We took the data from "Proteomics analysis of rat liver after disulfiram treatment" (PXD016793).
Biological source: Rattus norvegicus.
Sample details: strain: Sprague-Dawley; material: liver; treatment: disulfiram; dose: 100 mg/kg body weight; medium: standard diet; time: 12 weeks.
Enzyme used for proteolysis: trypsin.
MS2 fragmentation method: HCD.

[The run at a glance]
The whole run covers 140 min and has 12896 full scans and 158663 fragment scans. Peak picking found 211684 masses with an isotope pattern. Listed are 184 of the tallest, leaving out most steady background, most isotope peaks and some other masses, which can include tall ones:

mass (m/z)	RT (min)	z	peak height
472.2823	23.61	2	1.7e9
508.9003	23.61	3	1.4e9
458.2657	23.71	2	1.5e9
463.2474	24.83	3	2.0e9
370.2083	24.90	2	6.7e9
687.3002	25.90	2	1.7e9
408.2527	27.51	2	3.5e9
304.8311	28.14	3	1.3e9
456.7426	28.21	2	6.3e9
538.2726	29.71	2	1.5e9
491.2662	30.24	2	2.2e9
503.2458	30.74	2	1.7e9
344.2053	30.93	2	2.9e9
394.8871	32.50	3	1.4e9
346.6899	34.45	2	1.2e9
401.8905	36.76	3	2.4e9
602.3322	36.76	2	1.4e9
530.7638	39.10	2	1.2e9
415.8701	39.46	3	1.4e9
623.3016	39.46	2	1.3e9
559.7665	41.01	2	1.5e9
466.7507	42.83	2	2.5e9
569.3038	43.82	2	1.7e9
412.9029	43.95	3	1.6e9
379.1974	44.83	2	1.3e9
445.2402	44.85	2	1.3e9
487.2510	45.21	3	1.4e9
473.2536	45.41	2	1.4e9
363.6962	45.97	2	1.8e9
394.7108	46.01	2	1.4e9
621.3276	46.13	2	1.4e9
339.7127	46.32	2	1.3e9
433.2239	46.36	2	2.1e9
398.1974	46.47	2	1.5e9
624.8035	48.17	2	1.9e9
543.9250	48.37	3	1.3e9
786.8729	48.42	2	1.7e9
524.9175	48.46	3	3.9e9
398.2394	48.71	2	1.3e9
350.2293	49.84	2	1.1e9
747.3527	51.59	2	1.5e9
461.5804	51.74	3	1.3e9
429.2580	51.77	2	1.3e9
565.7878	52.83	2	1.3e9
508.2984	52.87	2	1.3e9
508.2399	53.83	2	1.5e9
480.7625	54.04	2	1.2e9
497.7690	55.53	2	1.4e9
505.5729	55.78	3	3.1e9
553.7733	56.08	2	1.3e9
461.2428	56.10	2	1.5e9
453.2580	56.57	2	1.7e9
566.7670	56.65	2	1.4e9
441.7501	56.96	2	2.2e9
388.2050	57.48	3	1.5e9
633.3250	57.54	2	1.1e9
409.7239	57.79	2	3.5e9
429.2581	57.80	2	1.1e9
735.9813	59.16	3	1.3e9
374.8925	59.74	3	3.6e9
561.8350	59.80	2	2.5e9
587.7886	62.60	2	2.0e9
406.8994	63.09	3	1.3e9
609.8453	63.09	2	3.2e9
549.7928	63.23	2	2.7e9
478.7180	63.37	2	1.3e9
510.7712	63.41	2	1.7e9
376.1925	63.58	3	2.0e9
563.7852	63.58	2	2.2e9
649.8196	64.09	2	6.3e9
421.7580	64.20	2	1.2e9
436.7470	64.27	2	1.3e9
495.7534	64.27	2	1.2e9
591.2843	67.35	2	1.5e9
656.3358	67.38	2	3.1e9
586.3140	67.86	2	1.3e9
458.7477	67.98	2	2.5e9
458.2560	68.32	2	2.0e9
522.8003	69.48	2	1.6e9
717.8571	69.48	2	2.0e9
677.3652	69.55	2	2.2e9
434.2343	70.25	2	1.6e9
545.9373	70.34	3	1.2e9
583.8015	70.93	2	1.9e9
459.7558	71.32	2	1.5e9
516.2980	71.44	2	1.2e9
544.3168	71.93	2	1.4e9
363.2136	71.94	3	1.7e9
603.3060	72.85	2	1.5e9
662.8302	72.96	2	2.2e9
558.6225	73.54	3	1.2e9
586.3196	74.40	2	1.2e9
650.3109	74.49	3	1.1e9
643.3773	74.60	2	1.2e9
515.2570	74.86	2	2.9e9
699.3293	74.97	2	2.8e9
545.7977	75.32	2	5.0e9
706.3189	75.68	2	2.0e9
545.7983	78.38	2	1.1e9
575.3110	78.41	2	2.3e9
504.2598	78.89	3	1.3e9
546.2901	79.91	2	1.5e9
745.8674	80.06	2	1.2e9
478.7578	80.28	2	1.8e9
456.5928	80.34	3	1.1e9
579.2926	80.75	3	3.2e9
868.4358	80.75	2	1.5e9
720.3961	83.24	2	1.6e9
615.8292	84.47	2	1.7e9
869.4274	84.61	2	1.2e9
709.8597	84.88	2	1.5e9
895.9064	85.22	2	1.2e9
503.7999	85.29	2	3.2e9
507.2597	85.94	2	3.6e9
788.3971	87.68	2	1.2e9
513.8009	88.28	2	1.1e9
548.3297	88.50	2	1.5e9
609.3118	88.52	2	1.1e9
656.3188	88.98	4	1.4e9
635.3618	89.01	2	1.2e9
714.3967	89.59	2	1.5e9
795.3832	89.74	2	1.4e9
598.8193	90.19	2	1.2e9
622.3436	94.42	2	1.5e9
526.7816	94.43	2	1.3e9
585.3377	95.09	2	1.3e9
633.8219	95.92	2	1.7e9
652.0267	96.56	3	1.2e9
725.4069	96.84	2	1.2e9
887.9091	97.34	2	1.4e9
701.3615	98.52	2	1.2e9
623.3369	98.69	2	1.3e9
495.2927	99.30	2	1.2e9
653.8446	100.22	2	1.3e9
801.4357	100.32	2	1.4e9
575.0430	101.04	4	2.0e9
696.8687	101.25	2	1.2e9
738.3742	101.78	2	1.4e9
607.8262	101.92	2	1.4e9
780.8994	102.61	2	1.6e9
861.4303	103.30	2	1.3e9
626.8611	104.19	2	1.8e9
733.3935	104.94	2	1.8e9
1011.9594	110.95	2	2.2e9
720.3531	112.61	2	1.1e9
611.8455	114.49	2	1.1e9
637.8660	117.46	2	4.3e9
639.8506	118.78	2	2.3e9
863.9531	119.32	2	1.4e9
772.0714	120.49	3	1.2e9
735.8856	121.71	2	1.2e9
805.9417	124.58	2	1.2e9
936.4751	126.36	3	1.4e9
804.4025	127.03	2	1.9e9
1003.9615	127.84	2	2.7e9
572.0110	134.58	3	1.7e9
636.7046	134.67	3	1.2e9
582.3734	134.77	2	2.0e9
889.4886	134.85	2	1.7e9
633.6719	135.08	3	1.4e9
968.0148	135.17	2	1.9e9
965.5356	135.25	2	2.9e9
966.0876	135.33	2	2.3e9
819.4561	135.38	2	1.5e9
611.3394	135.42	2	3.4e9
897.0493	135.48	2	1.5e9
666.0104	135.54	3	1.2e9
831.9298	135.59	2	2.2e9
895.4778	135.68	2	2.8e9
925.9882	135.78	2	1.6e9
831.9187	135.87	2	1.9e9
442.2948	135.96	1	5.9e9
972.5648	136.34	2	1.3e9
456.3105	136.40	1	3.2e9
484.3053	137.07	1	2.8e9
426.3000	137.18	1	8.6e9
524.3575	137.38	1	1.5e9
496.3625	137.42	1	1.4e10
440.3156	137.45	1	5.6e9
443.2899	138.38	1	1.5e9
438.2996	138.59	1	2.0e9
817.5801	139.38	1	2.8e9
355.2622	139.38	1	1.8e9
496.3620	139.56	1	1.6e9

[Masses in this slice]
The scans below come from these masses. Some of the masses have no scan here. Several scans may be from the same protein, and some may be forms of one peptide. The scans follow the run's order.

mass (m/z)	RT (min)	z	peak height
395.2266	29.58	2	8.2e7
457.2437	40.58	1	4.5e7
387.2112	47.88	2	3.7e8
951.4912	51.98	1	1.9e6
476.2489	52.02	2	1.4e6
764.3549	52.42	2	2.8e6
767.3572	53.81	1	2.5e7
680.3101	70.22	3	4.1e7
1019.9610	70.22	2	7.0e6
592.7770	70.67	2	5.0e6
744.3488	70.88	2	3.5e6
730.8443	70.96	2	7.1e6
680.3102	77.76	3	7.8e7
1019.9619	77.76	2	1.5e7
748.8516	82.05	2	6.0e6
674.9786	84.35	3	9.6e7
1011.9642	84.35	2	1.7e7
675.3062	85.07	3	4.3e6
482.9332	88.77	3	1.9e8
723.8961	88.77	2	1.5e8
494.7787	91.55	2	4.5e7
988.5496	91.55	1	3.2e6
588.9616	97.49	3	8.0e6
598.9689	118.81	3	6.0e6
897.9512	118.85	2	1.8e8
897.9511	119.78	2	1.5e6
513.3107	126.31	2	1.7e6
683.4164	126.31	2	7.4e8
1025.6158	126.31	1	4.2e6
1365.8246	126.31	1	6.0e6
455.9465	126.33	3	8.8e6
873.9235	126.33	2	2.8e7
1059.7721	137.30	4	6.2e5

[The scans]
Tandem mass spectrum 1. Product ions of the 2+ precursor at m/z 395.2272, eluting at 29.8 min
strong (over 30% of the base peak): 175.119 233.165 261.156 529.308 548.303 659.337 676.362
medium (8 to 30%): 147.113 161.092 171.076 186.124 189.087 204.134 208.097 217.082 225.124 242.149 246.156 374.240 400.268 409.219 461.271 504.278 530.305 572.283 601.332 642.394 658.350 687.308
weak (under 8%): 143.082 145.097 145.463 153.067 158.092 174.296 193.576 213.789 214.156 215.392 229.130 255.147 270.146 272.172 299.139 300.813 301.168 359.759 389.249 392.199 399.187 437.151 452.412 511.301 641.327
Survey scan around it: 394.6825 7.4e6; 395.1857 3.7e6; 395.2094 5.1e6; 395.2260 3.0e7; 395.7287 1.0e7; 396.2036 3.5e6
Candidate: IQSSLGGK
Conf.: firm, 99%
Next best: none found
Protein: Long-chain-fatty-acid--CoA ligase 1 (Acsl1, P18163) (or a close relative)
Ion assignments:
y1: 147.11
y2: 204.13
y3: 261.16
y4: 374.24
y5: 461.27
y6: 548.30
y7: 676.36
b2: 242.15
y2-H2O: 186.12
y7-H2O: 658.35
y7-NH3: 659.34
b2-NH3: 225.12
b4-NH3: 399.19
a2: 214.16

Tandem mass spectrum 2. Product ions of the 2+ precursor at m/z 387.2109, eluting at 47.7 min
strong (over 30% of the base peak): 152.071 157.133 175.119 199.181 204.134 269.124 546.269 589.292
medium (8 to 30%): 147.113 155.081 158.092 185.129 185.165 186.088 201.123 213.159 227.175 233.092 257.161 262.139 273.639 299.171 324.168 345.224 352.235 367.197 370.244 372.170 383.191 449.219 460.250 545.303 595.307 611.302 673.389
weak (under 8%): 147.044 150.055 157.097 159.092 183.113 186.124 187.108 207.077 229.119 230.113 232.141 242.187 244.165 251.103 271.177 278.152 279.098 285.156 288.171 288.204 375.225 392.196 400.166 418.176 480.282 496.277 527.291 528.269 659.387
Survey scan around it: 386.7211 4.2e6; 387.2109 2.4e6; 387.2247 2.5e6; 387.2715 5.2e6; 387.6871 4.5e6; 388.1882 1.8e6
Candidate: ALEDLGR
Conf.: fair, 80%
Next best: none found
Protein: Long-chain-fatty-acid--CoA ligase 1 (Acsl1, P18163), if the peptide is right
Ion assignments:
y1: 175.12
y2: 232.14
y3: 345.22
y4: 460.25
y5: 589.29
b2: 185.13
y1-NH3: 158.09
a2: 157.13

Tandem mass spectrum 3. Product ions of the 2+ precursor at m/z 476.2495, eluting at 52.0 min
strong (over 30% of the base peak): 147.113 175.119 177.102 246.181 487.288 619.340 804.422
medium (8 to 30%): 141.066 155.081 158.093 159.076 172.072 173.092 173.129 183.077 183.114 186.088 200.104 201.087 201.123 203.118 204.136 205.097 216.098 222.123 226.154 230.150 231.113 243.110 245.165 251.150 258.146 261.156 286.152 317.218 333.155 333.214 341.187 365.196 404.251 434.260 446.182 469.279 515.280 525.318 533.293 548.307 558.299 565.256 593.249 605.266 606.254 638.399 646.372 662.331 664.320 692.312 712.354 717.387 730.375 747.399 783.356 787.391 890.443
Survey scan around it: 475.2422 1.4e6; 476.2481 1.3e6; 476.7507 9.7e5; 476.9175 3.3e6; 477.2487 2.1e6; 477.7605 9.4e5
Candidate: FGQANTSVK
Conf.: firm, 99%
Next best: none found
Protein: Long-chain-fatty-acid--CoA ligase 1 (Acsl1, P18163)
Ion assignments:
y1: 147.11
y2: 246.18
y3: 333.21
y4: 434.26
y5: 548.31
y6: 619.34
y7: 747.40
y8: 804.42
b2: 205.10
b3: 333.16
y7-NH3: 730.38
y7-H2O²⁺: 365.20
y8-NH3: 787.39
a2: 177.10

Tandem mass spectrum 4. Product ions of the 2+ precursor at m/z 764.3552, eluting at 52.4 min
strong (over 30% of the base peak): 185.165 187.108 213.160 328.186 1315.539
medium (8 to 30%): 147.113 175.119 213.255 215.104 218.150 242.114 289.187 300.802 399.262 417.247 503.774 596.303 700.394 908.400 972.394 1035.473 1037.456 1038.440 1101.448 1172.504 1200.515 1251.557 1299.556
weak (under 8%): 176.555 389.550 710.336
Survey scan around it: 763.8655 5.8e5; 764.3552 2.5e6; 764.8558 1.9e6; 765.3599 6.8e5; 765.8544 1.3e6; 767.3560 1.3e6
Candidate: LVDVEDM(diox)NYQAAK
Conf.: good, 85%
Next best: none found
Protein: Long-chain-fatty-acid--CoA ligase 1 (Acsl1, P18163)
Ion assignments:
y1: 147.11
y2: 218.15
y3: 289.19
y4: 417.25
y9: 1101.45
y10: 1200.52
y11: 1315.54
b2: 213.16
b3: 328.19
a2: 185.17
int VD-CO: 187.11
int VD: 215.10

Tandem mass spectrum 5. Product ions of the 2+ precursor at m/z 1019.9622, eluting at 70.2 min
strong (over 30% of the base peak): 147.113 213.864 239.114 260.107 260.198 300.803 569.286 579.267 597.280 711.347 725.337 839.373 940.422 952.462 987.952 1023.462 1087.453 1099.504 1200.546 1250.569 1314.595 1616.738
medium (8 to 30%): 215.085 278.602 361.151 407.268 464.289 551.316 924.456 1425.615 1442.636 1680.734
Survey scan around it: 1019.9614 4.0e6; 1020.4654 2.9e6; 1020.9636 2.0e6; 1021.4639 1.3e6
Candidate: GAMVTHQNIM(ox)NDC(cam)SGFIK
Conf.: firm, 99%
Next best: none found
Protein: Long-chain-fatty-acid--CoA ligase 1 (Acsl1, P18163)
Ion assignments:
y1: 147.11
y2: 260.20
y3: 407.27
y4: 464.29
y5: 551.32
y6: 711.35
y8: 940.42
y9: 1087.45
y10: 1200.55
y11: 1314.60
y12: 1442.64
y14: 1680.73
b3: 260.11
b6: 597.28
b7: 725.34
b8: 839.37
b9: 952.46
b10: 1099.50
y9-CH4SO: 1023.46
y12-NH3: 1425.62
b6-H2O: 579.27
a6: 569.29
int TH: 239.11

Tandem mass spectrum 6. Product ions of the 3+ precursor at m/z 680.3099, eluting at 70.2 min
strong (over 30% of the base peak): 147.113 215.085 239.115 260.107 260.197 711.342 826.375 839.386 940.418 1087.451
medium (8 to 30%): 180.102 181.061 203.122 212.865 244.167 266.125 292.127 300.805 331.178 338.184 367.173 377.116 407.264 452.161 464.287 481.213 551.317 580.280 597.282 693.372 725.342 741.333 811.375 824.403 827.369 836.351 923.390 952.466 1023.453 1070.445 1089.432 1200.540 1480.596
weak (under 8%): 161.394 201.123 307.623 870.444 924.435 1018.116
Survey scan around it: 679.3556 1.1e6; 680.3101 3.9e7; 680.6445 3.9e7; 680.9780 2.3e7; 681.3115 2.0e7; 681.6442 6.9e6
The same neutral mass as scan 5, at another charge and at about the same time. The peaks in common include that scan's y2, y3, y4, y5, y6, y8, y9 and y10.
Candidate: GAMVTHQNIM(ox)NDC(cam)SGFIK
Conf.: firm, 99%
Next best: none found
Protein: Long-chain-fatty-acid--CoA ligase 1 (Acsl1, P18163)
Ion assignments:
y1: 147.11
y2: 260.20
y3: 407.26
y4: 464.29
y5: 551.32
y6: 711.34
y7: 826.38
y8: 940.42
y9: 1087.45
y10: 1200.54
b3: 260.11
b6: 597.28
b7: 725.34
b8: 839.39
b9: 952.47
y8-NH3: 923.39
y9-CH4SO: 1023.45
int VT: 201.12
int TH: 239.12
int HQ: 266.13
int SGF: 292.13
int VTH: 338.18
int THQ: 367.17
int C(cam)SGF: 452.16
int THQN: 481.21

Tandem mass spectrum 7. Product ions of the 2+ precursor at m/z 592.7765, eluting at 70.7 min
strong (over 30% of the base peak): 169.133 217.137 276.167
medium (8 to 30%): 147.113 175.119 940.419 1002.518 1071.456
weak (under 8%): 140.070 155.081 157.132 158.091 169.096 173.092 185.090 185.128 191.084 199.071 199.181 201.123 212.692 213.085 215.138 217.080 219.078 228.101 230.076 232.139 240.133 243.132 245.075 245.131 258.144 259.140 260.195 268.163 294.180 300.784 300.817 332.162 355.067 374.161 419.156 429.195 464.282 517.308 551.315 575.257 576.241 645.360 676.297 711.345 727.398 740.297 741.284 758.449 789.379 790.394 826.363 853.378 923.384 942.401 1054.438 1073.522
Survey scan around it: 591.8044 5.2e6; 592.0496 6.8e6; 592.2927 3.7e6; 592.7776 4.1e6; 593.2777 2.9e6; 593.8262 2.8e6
Relative to scan 6, this peptide measures about 854.37 Da lighter. Recurring here: that scan's y1, y2, y4, y5, y6, y7 and y8.
Candidate: IMNDC(cam)SGFIK
Conf.: firm, 99%
Next best: none found
Protein: Long-chain-fatty-acid--CoA ligase 1 (Acsl1, P18163)
Ion assignments:
y1: 147.11
y2: 260.20
y4: 464.28
y5: 551.32
y5²⁺: 276.17
y6: 711.35
y7: 826.36
y8: 940.42
y9: 1071.46
b2: 245.13
y8-NH3: 923.38
y9-NH3: 1054.44
a2: 217.14
int ND: 230.08

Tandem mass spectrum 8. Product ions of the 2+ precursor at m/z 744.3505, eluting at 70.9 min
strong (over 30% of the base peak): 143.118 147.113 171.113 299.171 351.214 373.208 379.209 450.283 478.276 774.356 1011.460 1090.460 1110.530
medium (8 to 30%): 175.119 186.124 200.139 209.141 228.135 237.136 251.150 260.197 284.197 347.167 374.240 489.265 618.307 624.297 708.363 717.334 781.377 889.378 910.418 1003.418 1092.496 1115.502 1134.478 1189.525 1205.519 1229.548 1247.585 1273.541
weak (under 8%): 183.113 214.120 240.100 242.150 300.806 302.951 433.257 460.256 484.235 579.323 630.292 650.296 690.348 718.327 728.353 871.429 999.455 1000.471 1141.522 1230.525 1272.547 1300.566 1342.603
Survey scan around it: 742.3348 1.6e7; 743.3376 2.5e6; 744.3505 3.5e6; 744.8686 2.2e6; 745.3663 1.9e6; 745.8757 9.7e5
Candidate: GIQVSNDGPC(cam)LGS(fo)R
Conf.: good, 90%
Next best: none found
Protein: Long-chain-fatty-acid--CoA ligase 1 (Acsl1, P18163)
Ion assignments:
y1: 175.12
y3: 347.17
y4: 460.26
y6: 717.33
y7: 774.36
y8: 889.38
y9: 1003.42
y10: 1090.46
y11: 1189.53
b2: 171.11
b3: 299.17
b11: 1141.52
y12-NH3: 1300.57
y12-H2O²⁺: 650.30
a2: 143.12

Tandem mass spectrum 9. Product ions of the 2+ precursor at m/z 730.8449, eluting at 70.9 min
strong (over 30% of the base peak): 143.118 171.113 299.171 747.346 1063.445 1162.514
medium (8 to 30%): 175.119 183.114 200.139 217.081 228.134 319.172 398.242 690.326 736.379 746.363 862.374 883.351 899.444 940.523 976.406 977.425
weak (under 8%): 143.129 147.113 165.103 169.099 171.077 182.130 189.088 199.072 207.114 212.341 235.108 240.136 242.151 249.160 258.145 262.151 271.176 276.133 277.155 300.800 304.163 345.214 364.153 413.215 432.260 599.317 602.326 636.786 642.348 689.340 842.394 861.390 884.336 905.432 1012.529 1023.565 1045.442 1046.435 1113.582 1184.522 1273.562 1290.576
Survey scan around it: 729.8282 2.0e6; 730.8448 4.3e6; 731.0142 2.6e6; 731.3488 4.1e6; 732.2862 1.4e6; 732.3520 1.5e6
Candidate: no reliable match

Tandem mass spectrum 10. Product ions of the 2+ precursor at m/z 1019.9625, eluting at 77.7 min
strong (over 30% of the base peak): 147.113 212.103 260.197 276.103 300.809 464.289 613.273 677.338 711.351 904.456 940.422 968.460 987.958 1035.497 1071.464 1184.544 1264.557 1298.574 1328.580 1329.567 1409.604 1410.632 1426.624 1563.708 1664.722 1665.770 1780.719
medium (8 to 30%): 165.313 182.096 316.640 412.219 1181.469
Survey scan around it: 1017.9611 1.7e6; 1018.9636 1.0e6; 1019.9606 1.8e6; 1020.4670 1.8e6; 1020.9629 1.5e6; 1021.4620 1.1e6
Same precursor as scan 5, but 7 min later. A modification may sit on another residue here, which would move the fragments between the two sites. The peaks in common include that scan's y1, y2, y4, y6 and y8.
Candidate: GAM(ox)VTHQNIMNDC(cam)SGFIK
Conf.: firm, 99%
Next best: none found
Protein: Long-chain-fatty-acid--CoA ligase 1 (Acsl1, P18163)
Ion assignments:
y1: 147.11
y2: 260.20
y4: 464.29
y6: 711.35
y8: 940.42
y9: 1071.46
y10: 1184.54
y11: 1298.57
y12: 1426.62
y13: 1563.71
b3: 276.10
b6: 613.27
b9: 968.46
b12: 1328.58
y12-NH3: 1409.60
b3-CH4SO: 212.10
b5-CH4SO: 412.22
b7-CH4SO: 677.34
prec-CH4SO²⁺: 987.96

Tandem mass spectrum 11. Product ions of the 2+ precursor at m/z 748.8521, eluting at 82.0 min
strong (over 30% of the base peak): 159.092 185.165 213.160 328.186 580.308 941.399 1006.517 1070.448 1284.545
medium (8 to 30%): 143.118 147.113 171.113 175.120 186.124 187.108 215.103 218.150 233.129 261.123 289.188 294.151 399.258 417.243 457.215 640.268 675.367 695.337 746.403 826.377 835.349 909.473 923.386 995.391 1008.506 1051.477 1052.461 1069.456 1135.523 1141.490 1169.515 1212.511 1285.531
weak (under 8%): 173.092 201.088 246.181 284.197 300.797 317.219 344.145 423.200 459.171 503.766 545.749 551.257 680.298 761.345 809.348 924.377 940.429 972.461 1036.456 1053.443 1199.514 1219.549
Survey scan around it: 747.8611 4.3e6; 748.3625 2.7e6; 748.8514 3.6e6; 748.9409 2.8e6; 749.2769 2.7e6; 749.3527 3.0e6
Relative to scan 4, the neutral mass is about 31.01 Da lighter. The peaks in common include that scan's b2, b3, y1, y2, y3 and y4. Moved by the same mass: that scan's y9 to 1070.45, y10 to 1169.52, y11 to 1284.55.
Candidate: LVDVEDMN(deam)YQAAK
Conf.: firm, 99%
Next best: none found
Protein: Long-chain-fatty-acid--CoA ligase 1 (Acsl1, P18163)
Ion assignments:
y1: 147.11
y2: 218.15
y3: 289.19
y4: 417.24
y5: 580.31
y6: 695.34
y7: 826.38
y8: 941.40
y9: 1070.45
y10: 1169.52
y11: 1284.55
b2: 213.16
b3: 328.19
y7-NH3: 809.35
y8-H2O: 923.39
y8-NH3: 924.38
a2: 185.17
int VD-CO: 187.11
int VD: 215.10
int DVE: 344.15
int DVED: 459.17

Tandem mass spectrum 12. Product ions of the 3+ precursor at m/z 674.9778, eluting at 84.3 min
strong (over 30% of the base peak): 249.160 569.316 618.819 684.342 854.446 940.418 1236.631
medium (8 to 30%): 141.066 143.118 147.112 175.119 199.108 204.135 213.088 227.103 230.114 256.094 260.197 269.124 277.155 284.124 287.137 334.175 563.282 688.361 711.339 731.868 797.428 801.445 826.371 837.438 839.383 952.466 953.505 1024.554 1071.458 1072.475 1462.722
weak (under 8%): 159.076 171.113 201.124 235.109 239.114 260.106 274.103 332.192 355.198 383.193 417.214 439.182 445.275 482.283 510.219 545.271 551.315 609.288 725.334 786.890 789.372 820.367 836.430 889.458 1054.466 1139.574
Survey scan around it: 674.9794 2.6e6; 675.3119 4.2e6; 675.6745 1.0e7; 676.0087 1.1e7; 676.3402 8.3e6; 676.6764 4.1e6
Against scan 6, this peptide measures about 16.00 Da lighter. Shared peaks include that scan's b8, b9, y1, y2, y5, y6, y7 and y8. Shifted by that mass: that scan's y9 to 1071.46.
Candidate: GAMVTHQNIMNDC(cam)SGFIK
Conf.: firm, 99%
Next best: none found
Protein: Long-chain-fatty-acid--CoA ligase 1 (Acsl1, P18163)
Ion assignments:
y1: 147.11
y2: 260.20
y3²⁺: 204.14
y5: 551.32
y6: 711.34
y7: 826.37
y8: 940.42
y9: 1071.46
b3: 260.11
b7: 725.33
b8: 839.38
b9: 952.47
Probable co-eluting peptide: YLGTQPEPDAVGLDSGHIR/3 at m/z 675.67, with y1 175.12, b2 277.16, b3 334.18, y4 482.28, b5 563.28, y5 569.32, y6 684.34, b7 789.37, y7 797.43, y8 854.45, y10 1024.55, y11 1139.57, y12 1236.63, y14 1462.72

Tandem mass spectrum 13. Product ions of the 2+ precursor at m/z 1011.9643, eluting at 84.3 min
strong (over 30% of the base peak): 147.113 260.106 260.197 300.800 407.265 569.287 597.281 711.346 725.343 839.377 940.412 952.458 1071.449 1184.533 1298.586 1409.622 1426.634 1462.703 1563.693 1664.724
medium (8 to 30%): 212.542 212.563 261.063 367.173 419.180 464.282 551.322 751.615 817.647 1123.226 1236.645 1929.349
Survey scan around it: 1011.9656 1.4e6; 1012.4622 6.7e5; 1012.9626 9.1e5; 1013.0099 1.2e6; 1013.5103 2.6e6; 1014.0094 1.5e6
Same neutral mass as scan 12, in a different charge state and at about the same time. Shared peaks include scan 12's b8, b9, y1, y2, y5, y6, y8 and y9.
Candidate: GAMVTHQNIMNDC(cam)SGFIK
Conf.: firm, 99%
Next best: none found
Protein: Long-chain-fatty-acid--CoA ligase 1 (Acsl1, P18163)
Ion assignments:
y1: 147.11
y2: 260.20
y3: 407.27
y4: 464.28
y5: 551.32
y6: 711.35
y8: 940.41
y9: 1071.45
y10: 1184.53
y11: 1298.59
y12: 1426.63
y13: 1563.69
y14: 1664.72
b3: 260.11
b6: 597.28
b7: 725.34
b8: 839.38
b9: 952.46
y12-NH3: 1409.62
a6: 569.29
int THQ: 367.17

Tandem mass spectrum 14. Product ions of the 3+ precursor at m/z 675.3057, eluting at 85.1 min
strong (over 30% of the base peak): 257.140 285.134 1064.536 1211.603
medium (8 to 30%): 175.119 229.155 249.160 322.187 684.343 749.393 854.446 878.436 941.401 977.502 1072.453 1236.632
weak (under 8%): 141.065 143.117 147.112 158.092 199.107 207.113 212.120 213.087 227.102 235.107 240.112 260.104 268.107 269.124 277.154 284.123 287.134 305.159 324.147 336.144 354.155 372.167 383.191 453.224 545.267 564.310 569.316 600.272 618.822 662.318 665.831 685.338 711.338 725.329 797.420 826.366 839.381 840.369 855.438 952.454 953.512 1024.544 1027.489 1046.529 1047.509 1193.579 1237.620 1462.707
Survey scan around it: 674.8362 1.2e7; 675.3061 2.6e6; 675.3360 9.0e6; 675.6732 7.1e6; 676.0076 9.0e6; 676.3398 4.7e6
Compared with scan 13, this peptide measures about 0.98 Da heavier. Shared peaks include that scan's b3, b7, b8, b9, y1 and y6. Moved by the same mass: scan 13's y8 to 941.40, y9 to 1072.45.
Candidate: GAMVTHQNIMN(deam)DC(cam)SGFIK
Conf.: good, 90%
Next best: none found
Protein: Long-chain-fatty-acid--CoA ligase 1 (Acsl1, P18163)
Ion assignments:
y1: 147.11
y6: 711.34
y7: 826.37
y8: 941.40
y9: 1072.45
b3: 260.10
b7: 725.33
b8: 839.38
b9: 952.45

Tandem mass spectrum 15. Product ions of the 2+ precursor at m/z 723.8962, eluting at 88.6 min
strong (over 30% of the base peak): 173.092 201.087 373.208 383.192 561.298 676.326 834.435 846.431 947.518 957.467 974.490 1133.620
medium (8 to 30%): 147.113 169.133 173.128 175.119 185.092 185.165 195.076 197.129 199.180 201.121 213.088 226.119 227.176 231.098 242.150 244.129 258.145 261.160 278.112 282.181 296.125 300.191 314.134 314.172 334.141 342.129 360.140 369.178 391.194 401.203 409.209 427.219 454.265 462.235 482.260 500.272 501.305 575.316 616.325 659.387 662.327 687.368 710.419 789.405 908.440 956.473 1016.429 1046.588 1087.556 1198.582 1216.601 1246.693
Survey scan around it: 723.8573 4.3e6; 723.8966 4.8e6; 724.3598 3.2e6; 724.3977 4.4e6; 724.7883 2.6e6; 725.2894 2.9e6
Candidate: AELSVIFADKPEK
Conf.: firm, 99%
Next best: none found
Protein: Long-chain-fatty-acid--CoA ligase 1 (Acsl1, P18163)
Ion assignments:
y1: 147.11
y3: 373.21
y4: 501.31
y5: 616.33
y6: 687.37
y7: 834.44
y8: 947.52
y9: 1046.59
y10: 1133.62
y11: 1246.69
b2: 201.09
b3: 314.17
b4: 401.20
b5: 500.27
y2-H2O: 258.15
y7-NH3²⁺: 409.21
b4-H2O: 383.19
b5-H2O: 482.26
a2: 173.09
int DK: 244.13
int IF: 261.16
int LSV-H2O: 282.18
int LSV: 300.19
int FAD: 334.14
int FADK: 462.24

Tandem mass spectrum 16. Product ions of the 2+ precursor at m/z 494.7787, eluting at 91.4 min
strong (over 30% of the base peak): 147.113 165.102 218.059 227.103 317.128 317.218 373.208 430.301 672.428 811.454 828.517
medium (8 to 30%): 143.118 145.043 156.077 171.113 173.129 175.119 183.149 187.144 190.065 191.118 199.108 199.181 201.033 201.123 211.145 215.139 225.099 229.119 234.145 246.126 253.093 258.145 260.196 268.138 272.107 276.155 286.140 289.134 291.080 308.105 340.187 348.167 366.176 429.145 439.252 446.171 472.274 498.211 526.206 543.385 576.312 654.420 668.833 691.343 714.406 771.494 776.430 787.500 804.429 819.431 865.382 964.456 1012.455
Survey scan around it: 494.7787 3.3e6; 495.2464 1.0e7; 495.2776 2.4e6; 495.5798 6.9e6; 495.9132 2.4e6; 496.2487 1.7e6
Candidate: C(cam)GVEIIGLK
Conf.: firm, 99%
Next best: none found
Protein: Long-chain-fatty-acid--CoA ligase 1 (Acsl1, P18163)
Ion assignments:
y1: 147.11
y2: 260.20
y3: 317.22
y4: 430.30
y5: 543.39
y6: 672.43
y7: 771.49
y8: 828.52
b2: 218.06
b3: 317.13
b4: 446.17
y6-H2O: 654.42
a2: 190.07
a3: 289.13
int GVE: 286.14
Probable co-eluting peptide: FC(cam)LDHPLEVPEK/3 at m/z 495.25, with y2 276.16, b2 308.11, y3 373.21, y4 472.27, y6 714.41, y7 811.45, b8 1012.46

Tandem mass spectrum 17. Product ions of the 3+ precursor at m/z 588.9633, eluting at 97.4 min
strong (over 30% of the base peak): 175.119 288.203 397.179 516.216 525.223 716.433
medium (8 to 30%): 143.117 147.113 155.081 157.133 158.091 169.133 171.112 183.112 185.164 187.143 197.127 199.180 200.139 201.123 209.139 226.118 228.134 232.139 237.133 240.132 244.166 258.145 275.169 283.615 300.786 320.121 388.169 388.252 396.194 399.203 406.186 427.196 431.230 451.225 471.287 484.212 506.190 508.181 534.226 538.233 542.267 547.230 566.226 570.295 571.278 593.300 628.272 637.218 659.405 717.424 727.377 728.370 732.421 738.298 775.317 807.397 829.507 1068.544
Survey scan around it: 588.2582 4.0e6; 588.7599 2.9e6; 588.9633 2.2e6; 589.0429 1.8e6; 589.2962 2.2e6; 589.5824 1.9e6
Candidate: QVAEM(ox)AEC(cam)IGSALIQK picked at isotope +1
Conf.: good, 90%
Next best: none found
Protein: Long-chain-fatty-acid--CoA ligase 1 (Acsl1, P18163)
Ion assignments:
y1: 147.11
y2: 275.17
y3: 388.25
y6: 659.41
y7: 716.43
y8: 829.51
b2: 228.13
b7: 775.32
y2-NH3: 258.15
b6-H2O: 628.27
a2: 200.14

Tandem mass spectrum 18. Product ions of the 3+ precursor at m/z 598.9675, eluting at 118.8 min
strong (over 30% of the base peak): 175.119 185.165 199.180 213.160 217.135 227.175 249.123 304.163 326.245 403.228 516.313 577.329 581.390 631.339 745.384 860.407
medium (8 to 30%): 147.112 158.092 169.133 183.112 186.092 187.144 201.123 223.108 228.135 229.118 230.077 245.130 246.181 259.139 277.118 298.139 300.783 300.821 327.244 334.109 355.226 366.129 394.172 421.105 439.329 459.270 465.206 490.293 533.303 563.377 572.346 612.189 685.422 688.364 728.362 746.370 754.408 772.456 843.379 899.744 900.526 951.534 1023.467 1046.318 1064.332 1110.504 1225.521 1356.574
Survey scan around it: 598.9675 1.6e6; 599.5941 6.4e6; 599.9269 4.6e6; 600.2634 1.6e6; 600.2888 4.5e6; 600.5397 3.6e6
Candidate: IIVIMDSYDNDLVER
Conf.: firm, 99%
Next best: none found
Protein: Long-chain-fatty-acid--CoA ligase 1 (Acsl1, P18163)
Ion assignments:
y1: 175.12
y2: 304.16
y3: 403.23
y4: 516.31
y5: 631.34
y6: 745.38
y7: 860.41
y8: 1023.47
y9: 1110.50
y10: 1225.52
y11: 1356.57
b2: 227.18
b3: 326.25
b4: 439.33
y1-NH3: 158.09
y6-NH3: 728.36
y7-NH3: 843.38
b7-H2O: 754.41
a2: 199.18
int IV-CO: 185.17
int DL-CO: 201.12
int IV: 213.16
int IM-CO: 217.14
int DL: 229.12
int DN: 230.08
int IM: 245.13
int MDS: 334.11
int DSY: 366.13

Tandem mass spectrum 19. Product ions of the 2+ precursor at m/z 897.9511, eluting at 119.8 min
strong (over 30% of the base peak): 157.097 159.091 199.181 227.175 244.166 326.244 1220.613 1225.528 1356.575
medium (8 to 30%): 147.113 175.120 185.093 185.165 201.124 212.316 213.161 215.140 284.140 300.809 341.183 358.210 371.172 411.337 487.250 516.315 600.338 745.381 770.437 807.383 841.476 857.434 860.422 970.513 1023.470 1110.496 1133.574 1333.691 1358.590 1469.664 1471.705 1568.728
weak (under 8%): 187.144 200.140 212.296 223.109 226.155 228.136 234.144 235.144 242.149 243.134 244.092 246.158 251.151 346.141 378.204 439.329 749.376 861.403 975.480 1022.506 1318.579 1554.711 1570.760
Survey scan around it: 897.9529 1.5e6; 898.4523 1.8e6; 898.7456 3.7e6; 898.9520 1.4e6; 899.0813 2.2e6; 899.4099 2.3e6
The same neutral mass as scan 18, in a different charge state. The peaks in common include that scan's y1, y4, y6, y7, y8, y9, y10 and y11.
Candidate: IIVIMDSYDNDLVER
Conf.: firm, 99%
Next best: none found
Protein: Long-chain-fatty-acid--CoA ligase 1 (Acsl1, P18163)
Ion assignments:
y1: 175.12
y4: 516.32
y6: 745.38
y7: 860.42
y8: 1023.47
y9: 1110.50
y10: 1225.53
y11: 1356.58
y12: 1469.66
y13: 1568.73
b2: 227.18
b3: 326.24
b4: 439.33
a2: 199.18
a4: 411.34
Probable co-eluting peptide: SPWSM(ox)DENLM(ox)HISYEAGILENPK/3 at m/z 898.41, with y1 147.11, b2 185.09, y2 244.17, y3 358.21, b3 371.17, y4 487.25, y5 600.34, y7 770.44, y8 841.48, y11 1220.61

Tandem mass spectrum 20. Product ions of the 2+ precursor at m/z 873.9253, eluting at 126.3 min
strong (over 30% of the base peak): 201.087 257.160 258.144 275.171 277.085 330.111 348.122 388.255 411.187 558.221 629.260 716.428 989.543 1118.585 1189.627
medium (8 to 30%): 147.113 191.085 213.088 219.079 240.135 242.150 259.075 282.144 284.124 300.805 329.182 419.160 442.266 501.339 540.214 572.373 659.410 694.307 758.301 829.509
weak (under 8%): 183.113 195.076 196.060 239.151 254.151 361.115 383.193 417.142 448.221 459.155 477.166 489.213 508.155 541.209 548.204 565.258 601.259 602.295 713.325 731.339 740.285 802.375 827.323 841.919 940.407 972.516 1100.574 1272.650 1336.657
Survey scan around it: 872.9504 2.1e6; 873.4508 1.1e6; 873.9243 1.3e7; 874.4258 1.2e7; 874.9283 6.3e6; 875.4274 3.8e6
Candidate: (pyro)-QVAEM(ox)AEC(cam)IGSALIQK
Conf.: firm, 99%
Next best: none found
Protein: Long-chain-fatty-acid--CoA ligase 1 (Acsl1, P18163)
Ion assignments:
y1: 147.11
y2: 275.17
y3: 388.26
y4: 501.34
y5: 572.37
y6: 659.41
y7: 716.43
y8: 829.51
y9: 989.54
y10: 1118.59
y11: 1189.63
y12: 1336.66
b3: 282.14
b4: 411.19
b5: 558.22
b6: 629.26
b7: 758.30
y2-H2O: 257.16
y2-NH3: 258.14
y9-NH3: 972.52
y10-H2O: 1100.57
b5-H2O: 540.21
b6-CH4SO: 565.26
b7-CH4SO: 694.31
b7-H2O: 740.29
a2: 183.11
a3: 254.15
a4: 383.19
a6: 601.26
prec-CH4SO²⁺: 841.92
int M(ox)A-CO: 191.09
int AE: 201.09
int M(ox)A: 219.08
int IQ: 242.15
int EM(ox)-H2O: 259.08
int EM(ox): 277.09
int IGSA: 329.18
int AEM(ox)-H2O: 330.11
int AEM(ox): 348.12
int AEC(cam): 361.12
int AEM(ox)A: 419.16
int EM(ox)AE: 477.17
int M(ox)AEC(cam): 508.16

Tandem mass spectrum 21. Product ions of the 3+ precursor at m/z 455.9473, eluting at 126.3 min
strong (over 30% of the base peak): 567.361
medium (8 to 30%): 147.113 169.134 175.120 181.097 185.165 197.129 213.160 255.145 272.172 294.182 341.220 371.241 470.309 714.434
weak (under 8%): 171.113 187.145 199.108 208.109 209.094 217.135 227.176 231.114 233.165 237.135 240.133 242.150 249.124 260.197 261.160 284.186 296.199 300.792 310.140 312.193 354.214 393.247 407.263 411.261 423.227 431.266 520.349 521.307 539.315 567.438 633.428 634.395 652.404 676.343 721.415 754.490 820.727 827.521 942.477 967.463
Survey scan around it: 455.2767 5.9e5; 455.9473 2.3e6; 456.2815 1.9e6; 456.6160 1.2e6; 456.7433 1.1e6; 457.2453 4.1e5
Candidate: VLQPTIFPVVPR
Conf.: firm, 99%
Next best: none found
Protein: Long-chain-fatty-acid--CoA ligase 1 (Acsl1, P18163)
Ion assignments:
y1: 175.12
y2: 272.17
y3: 371.24
y4: 470.31
y5: 567.36
y5²⁺: 284.19
y6: 714.43
y7: 827.52
b2: 213.16
b3: 341.22
b5: 539.32
b6: 652.40
y2-NH3: 255.15
y3-NH3: 354.21
b5-H2O: 521.31
b6-H2O: 634.40
a2: 185.17
int PV-CO: 169.13
int PT-CO: 171.11
int PT-H2O: 181.10
int PV: 197.13
int PT: 199.11
int IF-CO: 233.17
int LQ: 242.15
int IF: 261.16
int PTI-H2O: 294.18
int PVV: 296.20
int PTI: 312.19

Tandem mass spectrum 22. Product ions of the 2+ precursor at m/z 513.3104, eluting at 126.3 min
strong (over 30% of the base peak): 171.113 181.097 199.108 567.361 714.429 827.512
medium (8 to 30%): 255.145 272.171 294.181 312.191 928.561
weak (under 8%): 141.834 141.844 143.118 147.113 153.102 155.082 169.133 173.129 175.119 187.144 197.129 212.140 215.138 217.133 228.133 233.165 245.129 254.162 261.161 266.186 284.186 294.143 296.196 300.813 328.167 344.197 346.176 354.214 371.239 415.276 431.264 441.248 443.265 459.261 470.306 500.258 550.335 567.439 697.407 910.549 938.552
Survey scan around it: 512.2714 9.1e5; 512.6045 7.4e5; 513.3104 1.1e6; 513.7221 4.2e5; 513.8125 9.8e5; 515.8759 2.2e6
Compared with scan 21, the neutral mass is about 340.21 Da lighter. The two peak together, so the shorter may have broken off the longer in the ion source. Recurring here: that scan's y1, y2, y3, y4, y5, y5²⁺, y6 and y7. Moved by the same mass: that scan's b5 to 199.11 (b2 here), b6 to 312.19 (b3 here).
Candidate: PTIFPVVPR
Conf.: firm, 99%
Next best: none found
Protein: Long-chain-fatty-acid--CoA ligase 1 (Acsl1, P18163) (or a close relative)
Ion assignments:
y1: 175.12
y2: 272.17
y3: 371.24
y4: 470.31
y5: 567.36
y5²⁺: 284.19
y6: 714.43
y7: 827.51
y8: 928.56
b2: 199.11
b3: 312.19
b4: 459.26
y2-H2O: 254.16
y2-NH3: 255.15
y3-NH3: 354.21
y5-NH3: 550.34
y6-NH3: 697.41
y8-H2O: 910.55
b2-H2O: 181.10
b3-H2O: 294.18
b4-H2O: 441.25
a2: 171.11
a4: 431.26
int PV-CO: 169.13
int TI-CO: 187.14
int PV: 197.13
int TI: 215.14
int FP-CO: 217.13
int IF-CO: 233.17
int FP: 245.13
int IF: 261.16
int PVV: 296.20
int FPV: 344.20
int FPVV: 443.27

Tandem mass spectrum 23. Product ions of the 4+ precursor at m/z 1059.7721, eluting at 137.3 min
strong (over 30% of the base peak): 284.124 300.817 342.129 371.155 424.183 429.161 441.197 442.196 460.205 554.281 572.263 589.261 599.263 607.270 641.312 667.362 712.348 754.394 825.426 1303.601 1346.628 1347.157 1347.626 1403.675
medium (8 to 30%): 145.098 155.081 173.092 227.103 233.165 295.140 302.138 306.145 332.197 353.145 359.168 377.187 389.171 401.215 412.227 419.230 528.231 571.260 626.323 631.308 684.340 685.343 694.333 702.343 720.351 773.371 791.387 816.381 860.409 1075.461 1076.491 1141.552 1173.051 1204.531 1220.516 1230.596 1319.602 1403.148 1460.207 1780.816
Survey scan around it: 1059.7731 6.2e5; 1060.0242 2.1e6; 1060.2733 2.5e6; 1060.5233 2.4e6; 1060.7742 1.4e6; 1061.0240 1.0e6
Candidate: ATESAFIASPEDVLISFLPLAHM(ox)FETVVEC(cam)VMLC(cam)HGAK
Conf.: good, 90%
Next best: none found
Protein: Long-chain-fatty-acid--CoA ligase 1 (Acsl1, P18163)
Ion assignments:
y4: 412.23
y5: 572.26
y6: 685.34
y7: 816.38
y9³⁺: 359.17
y10: 1204.53
y11: 1303.60
y20²⁺: 1173.05
y23²⁺: 1346.63
b2: 173.09
b3: 302.14
b4: 389.17
b5: 460.21
b6: 607.27
b7: 720.35
b8: 791.39
b2-H2O: 155.08
b3-H2O: 284.12
b4-H2O: 371.16
b5-H2O: 442.20
b6-H2O: 589.26
b7-H2O: 702.34
b8-H2O: 773.37
b9-H2O: 860.41
a2: 145.10
int SAF: 306.15
int AFI: 332.20
int PED: 342.13
int SAFI: 419.23
int SPED: 429.16
int PEDV: 441.20
int PEDVL: 554.28

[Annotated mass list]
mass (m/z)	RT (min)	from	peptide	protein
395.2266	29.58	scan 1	IQSSLGGK	Acsl1 (or a close relative)
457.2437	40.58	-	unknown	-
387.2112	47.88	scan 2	ALEDLGR (uncertain)	Acsl1, if the peptide is right
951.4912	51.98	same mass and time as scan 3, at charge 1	FGQANTSVK	Acsl1
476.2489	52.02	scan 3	FGQANTSVK	Acsl1
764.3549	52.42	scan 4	LVDVEDM(diox)NYQAAK	Acsl1
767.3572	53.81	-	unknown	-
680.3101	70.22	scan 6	GAMVTHQNIM(ox)NDC(cam)SGFIK	Acsl1
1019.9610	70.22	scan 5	GAMVTHQNIM(ox)NDC(cam)SGFIK	Acsl1
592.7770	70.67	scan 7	IMNDC(cam)SGFIK	Acsl1
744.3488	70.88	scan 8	GIQVSNDGPC(cam)LGS(fo)R	Acsl1
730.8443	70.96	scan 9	unknown	-
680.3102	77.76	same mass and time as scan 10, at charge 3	GAM(ox)VTHQNIMNDC(cam)SGFIK	Acsl1
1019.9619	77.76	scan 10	GAM(ox)VTHQNIMNDC(cam)SGFIK	Acsl1
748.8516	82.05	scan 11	LVDVEDMN(deam)YQAAK	Acsl1
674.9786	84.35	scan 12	GAMVTHQNIMNDC(cam)SGFIK	Acsl1
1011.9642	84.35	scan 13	GAMVTHQNIMNDC(cam)SGFIK	Acsl1
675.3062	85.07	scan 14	GAMVTHQNIMN(deam)DC(cam)SGFIK	Acsl1
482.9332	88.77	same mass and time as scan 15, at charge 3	AELSVIFADKPEK	Acsl1
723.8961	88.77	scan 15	AELSVIFADKPEK	Acsl1
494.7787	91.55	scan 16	C(cam)GVEIIGLK	Acsl1
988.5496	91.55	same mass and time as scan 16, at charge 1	C(cam)GVEIIGLK	Acsl1
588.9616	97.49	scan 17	QVAEM(ox)AEC(cam)IGSALIQK picked at isotope +1	Acsl1
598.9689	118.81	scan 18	IIVIMDSYDNDLVER	Acsl1
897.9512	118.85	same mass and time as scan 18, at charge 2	IIVIMDSYDNDLVER	Acsl1
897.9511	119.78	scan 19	IIVIMDSYDNDLVER	Acsl1
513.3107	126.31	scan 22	PTIFPVVPR	Acsl1 (or a close relative)
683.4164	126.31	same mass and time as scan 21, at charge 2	VLQPTIFPVVPR	Acsl1
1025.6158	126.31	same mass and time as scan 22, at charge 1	PTIFPVVPR	Acsl1 (or a close relative)
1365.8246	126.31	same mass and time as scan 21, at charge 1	VLQPTIFPVVPR	Acsl1
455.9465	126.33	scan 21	VLQPTIFPVVPR	Acsl1
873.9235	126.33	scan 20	(pyro)-QVAEM(ox)AEC(cam)IGSALIQK	Acsl1
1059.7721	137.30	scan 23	ATESAFIASPEDVLISFLPLAHM(ox)FETVVEC(cam)VMLC(cam)HGAK	Acsl1

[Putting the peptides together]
- Scans 1, 3, 4, 5, 6, 7, 8, 10, 11, 12, 13, 14, 15, 16, 17, 18, 19, 20, 21, 22 and 23: 13 peptides of Long-chain-fatty-acid--CoA ligase 1 (Acsl1, P18163). These scans cover residues 100-113, 126-141, 194-206, 224-238, 242-250, 286-341, 358-369, 379-387, 421-428 and 492-504 of its 699 residues. 2 of the peptides could also come from a close relative. Scan 2 may belong here too.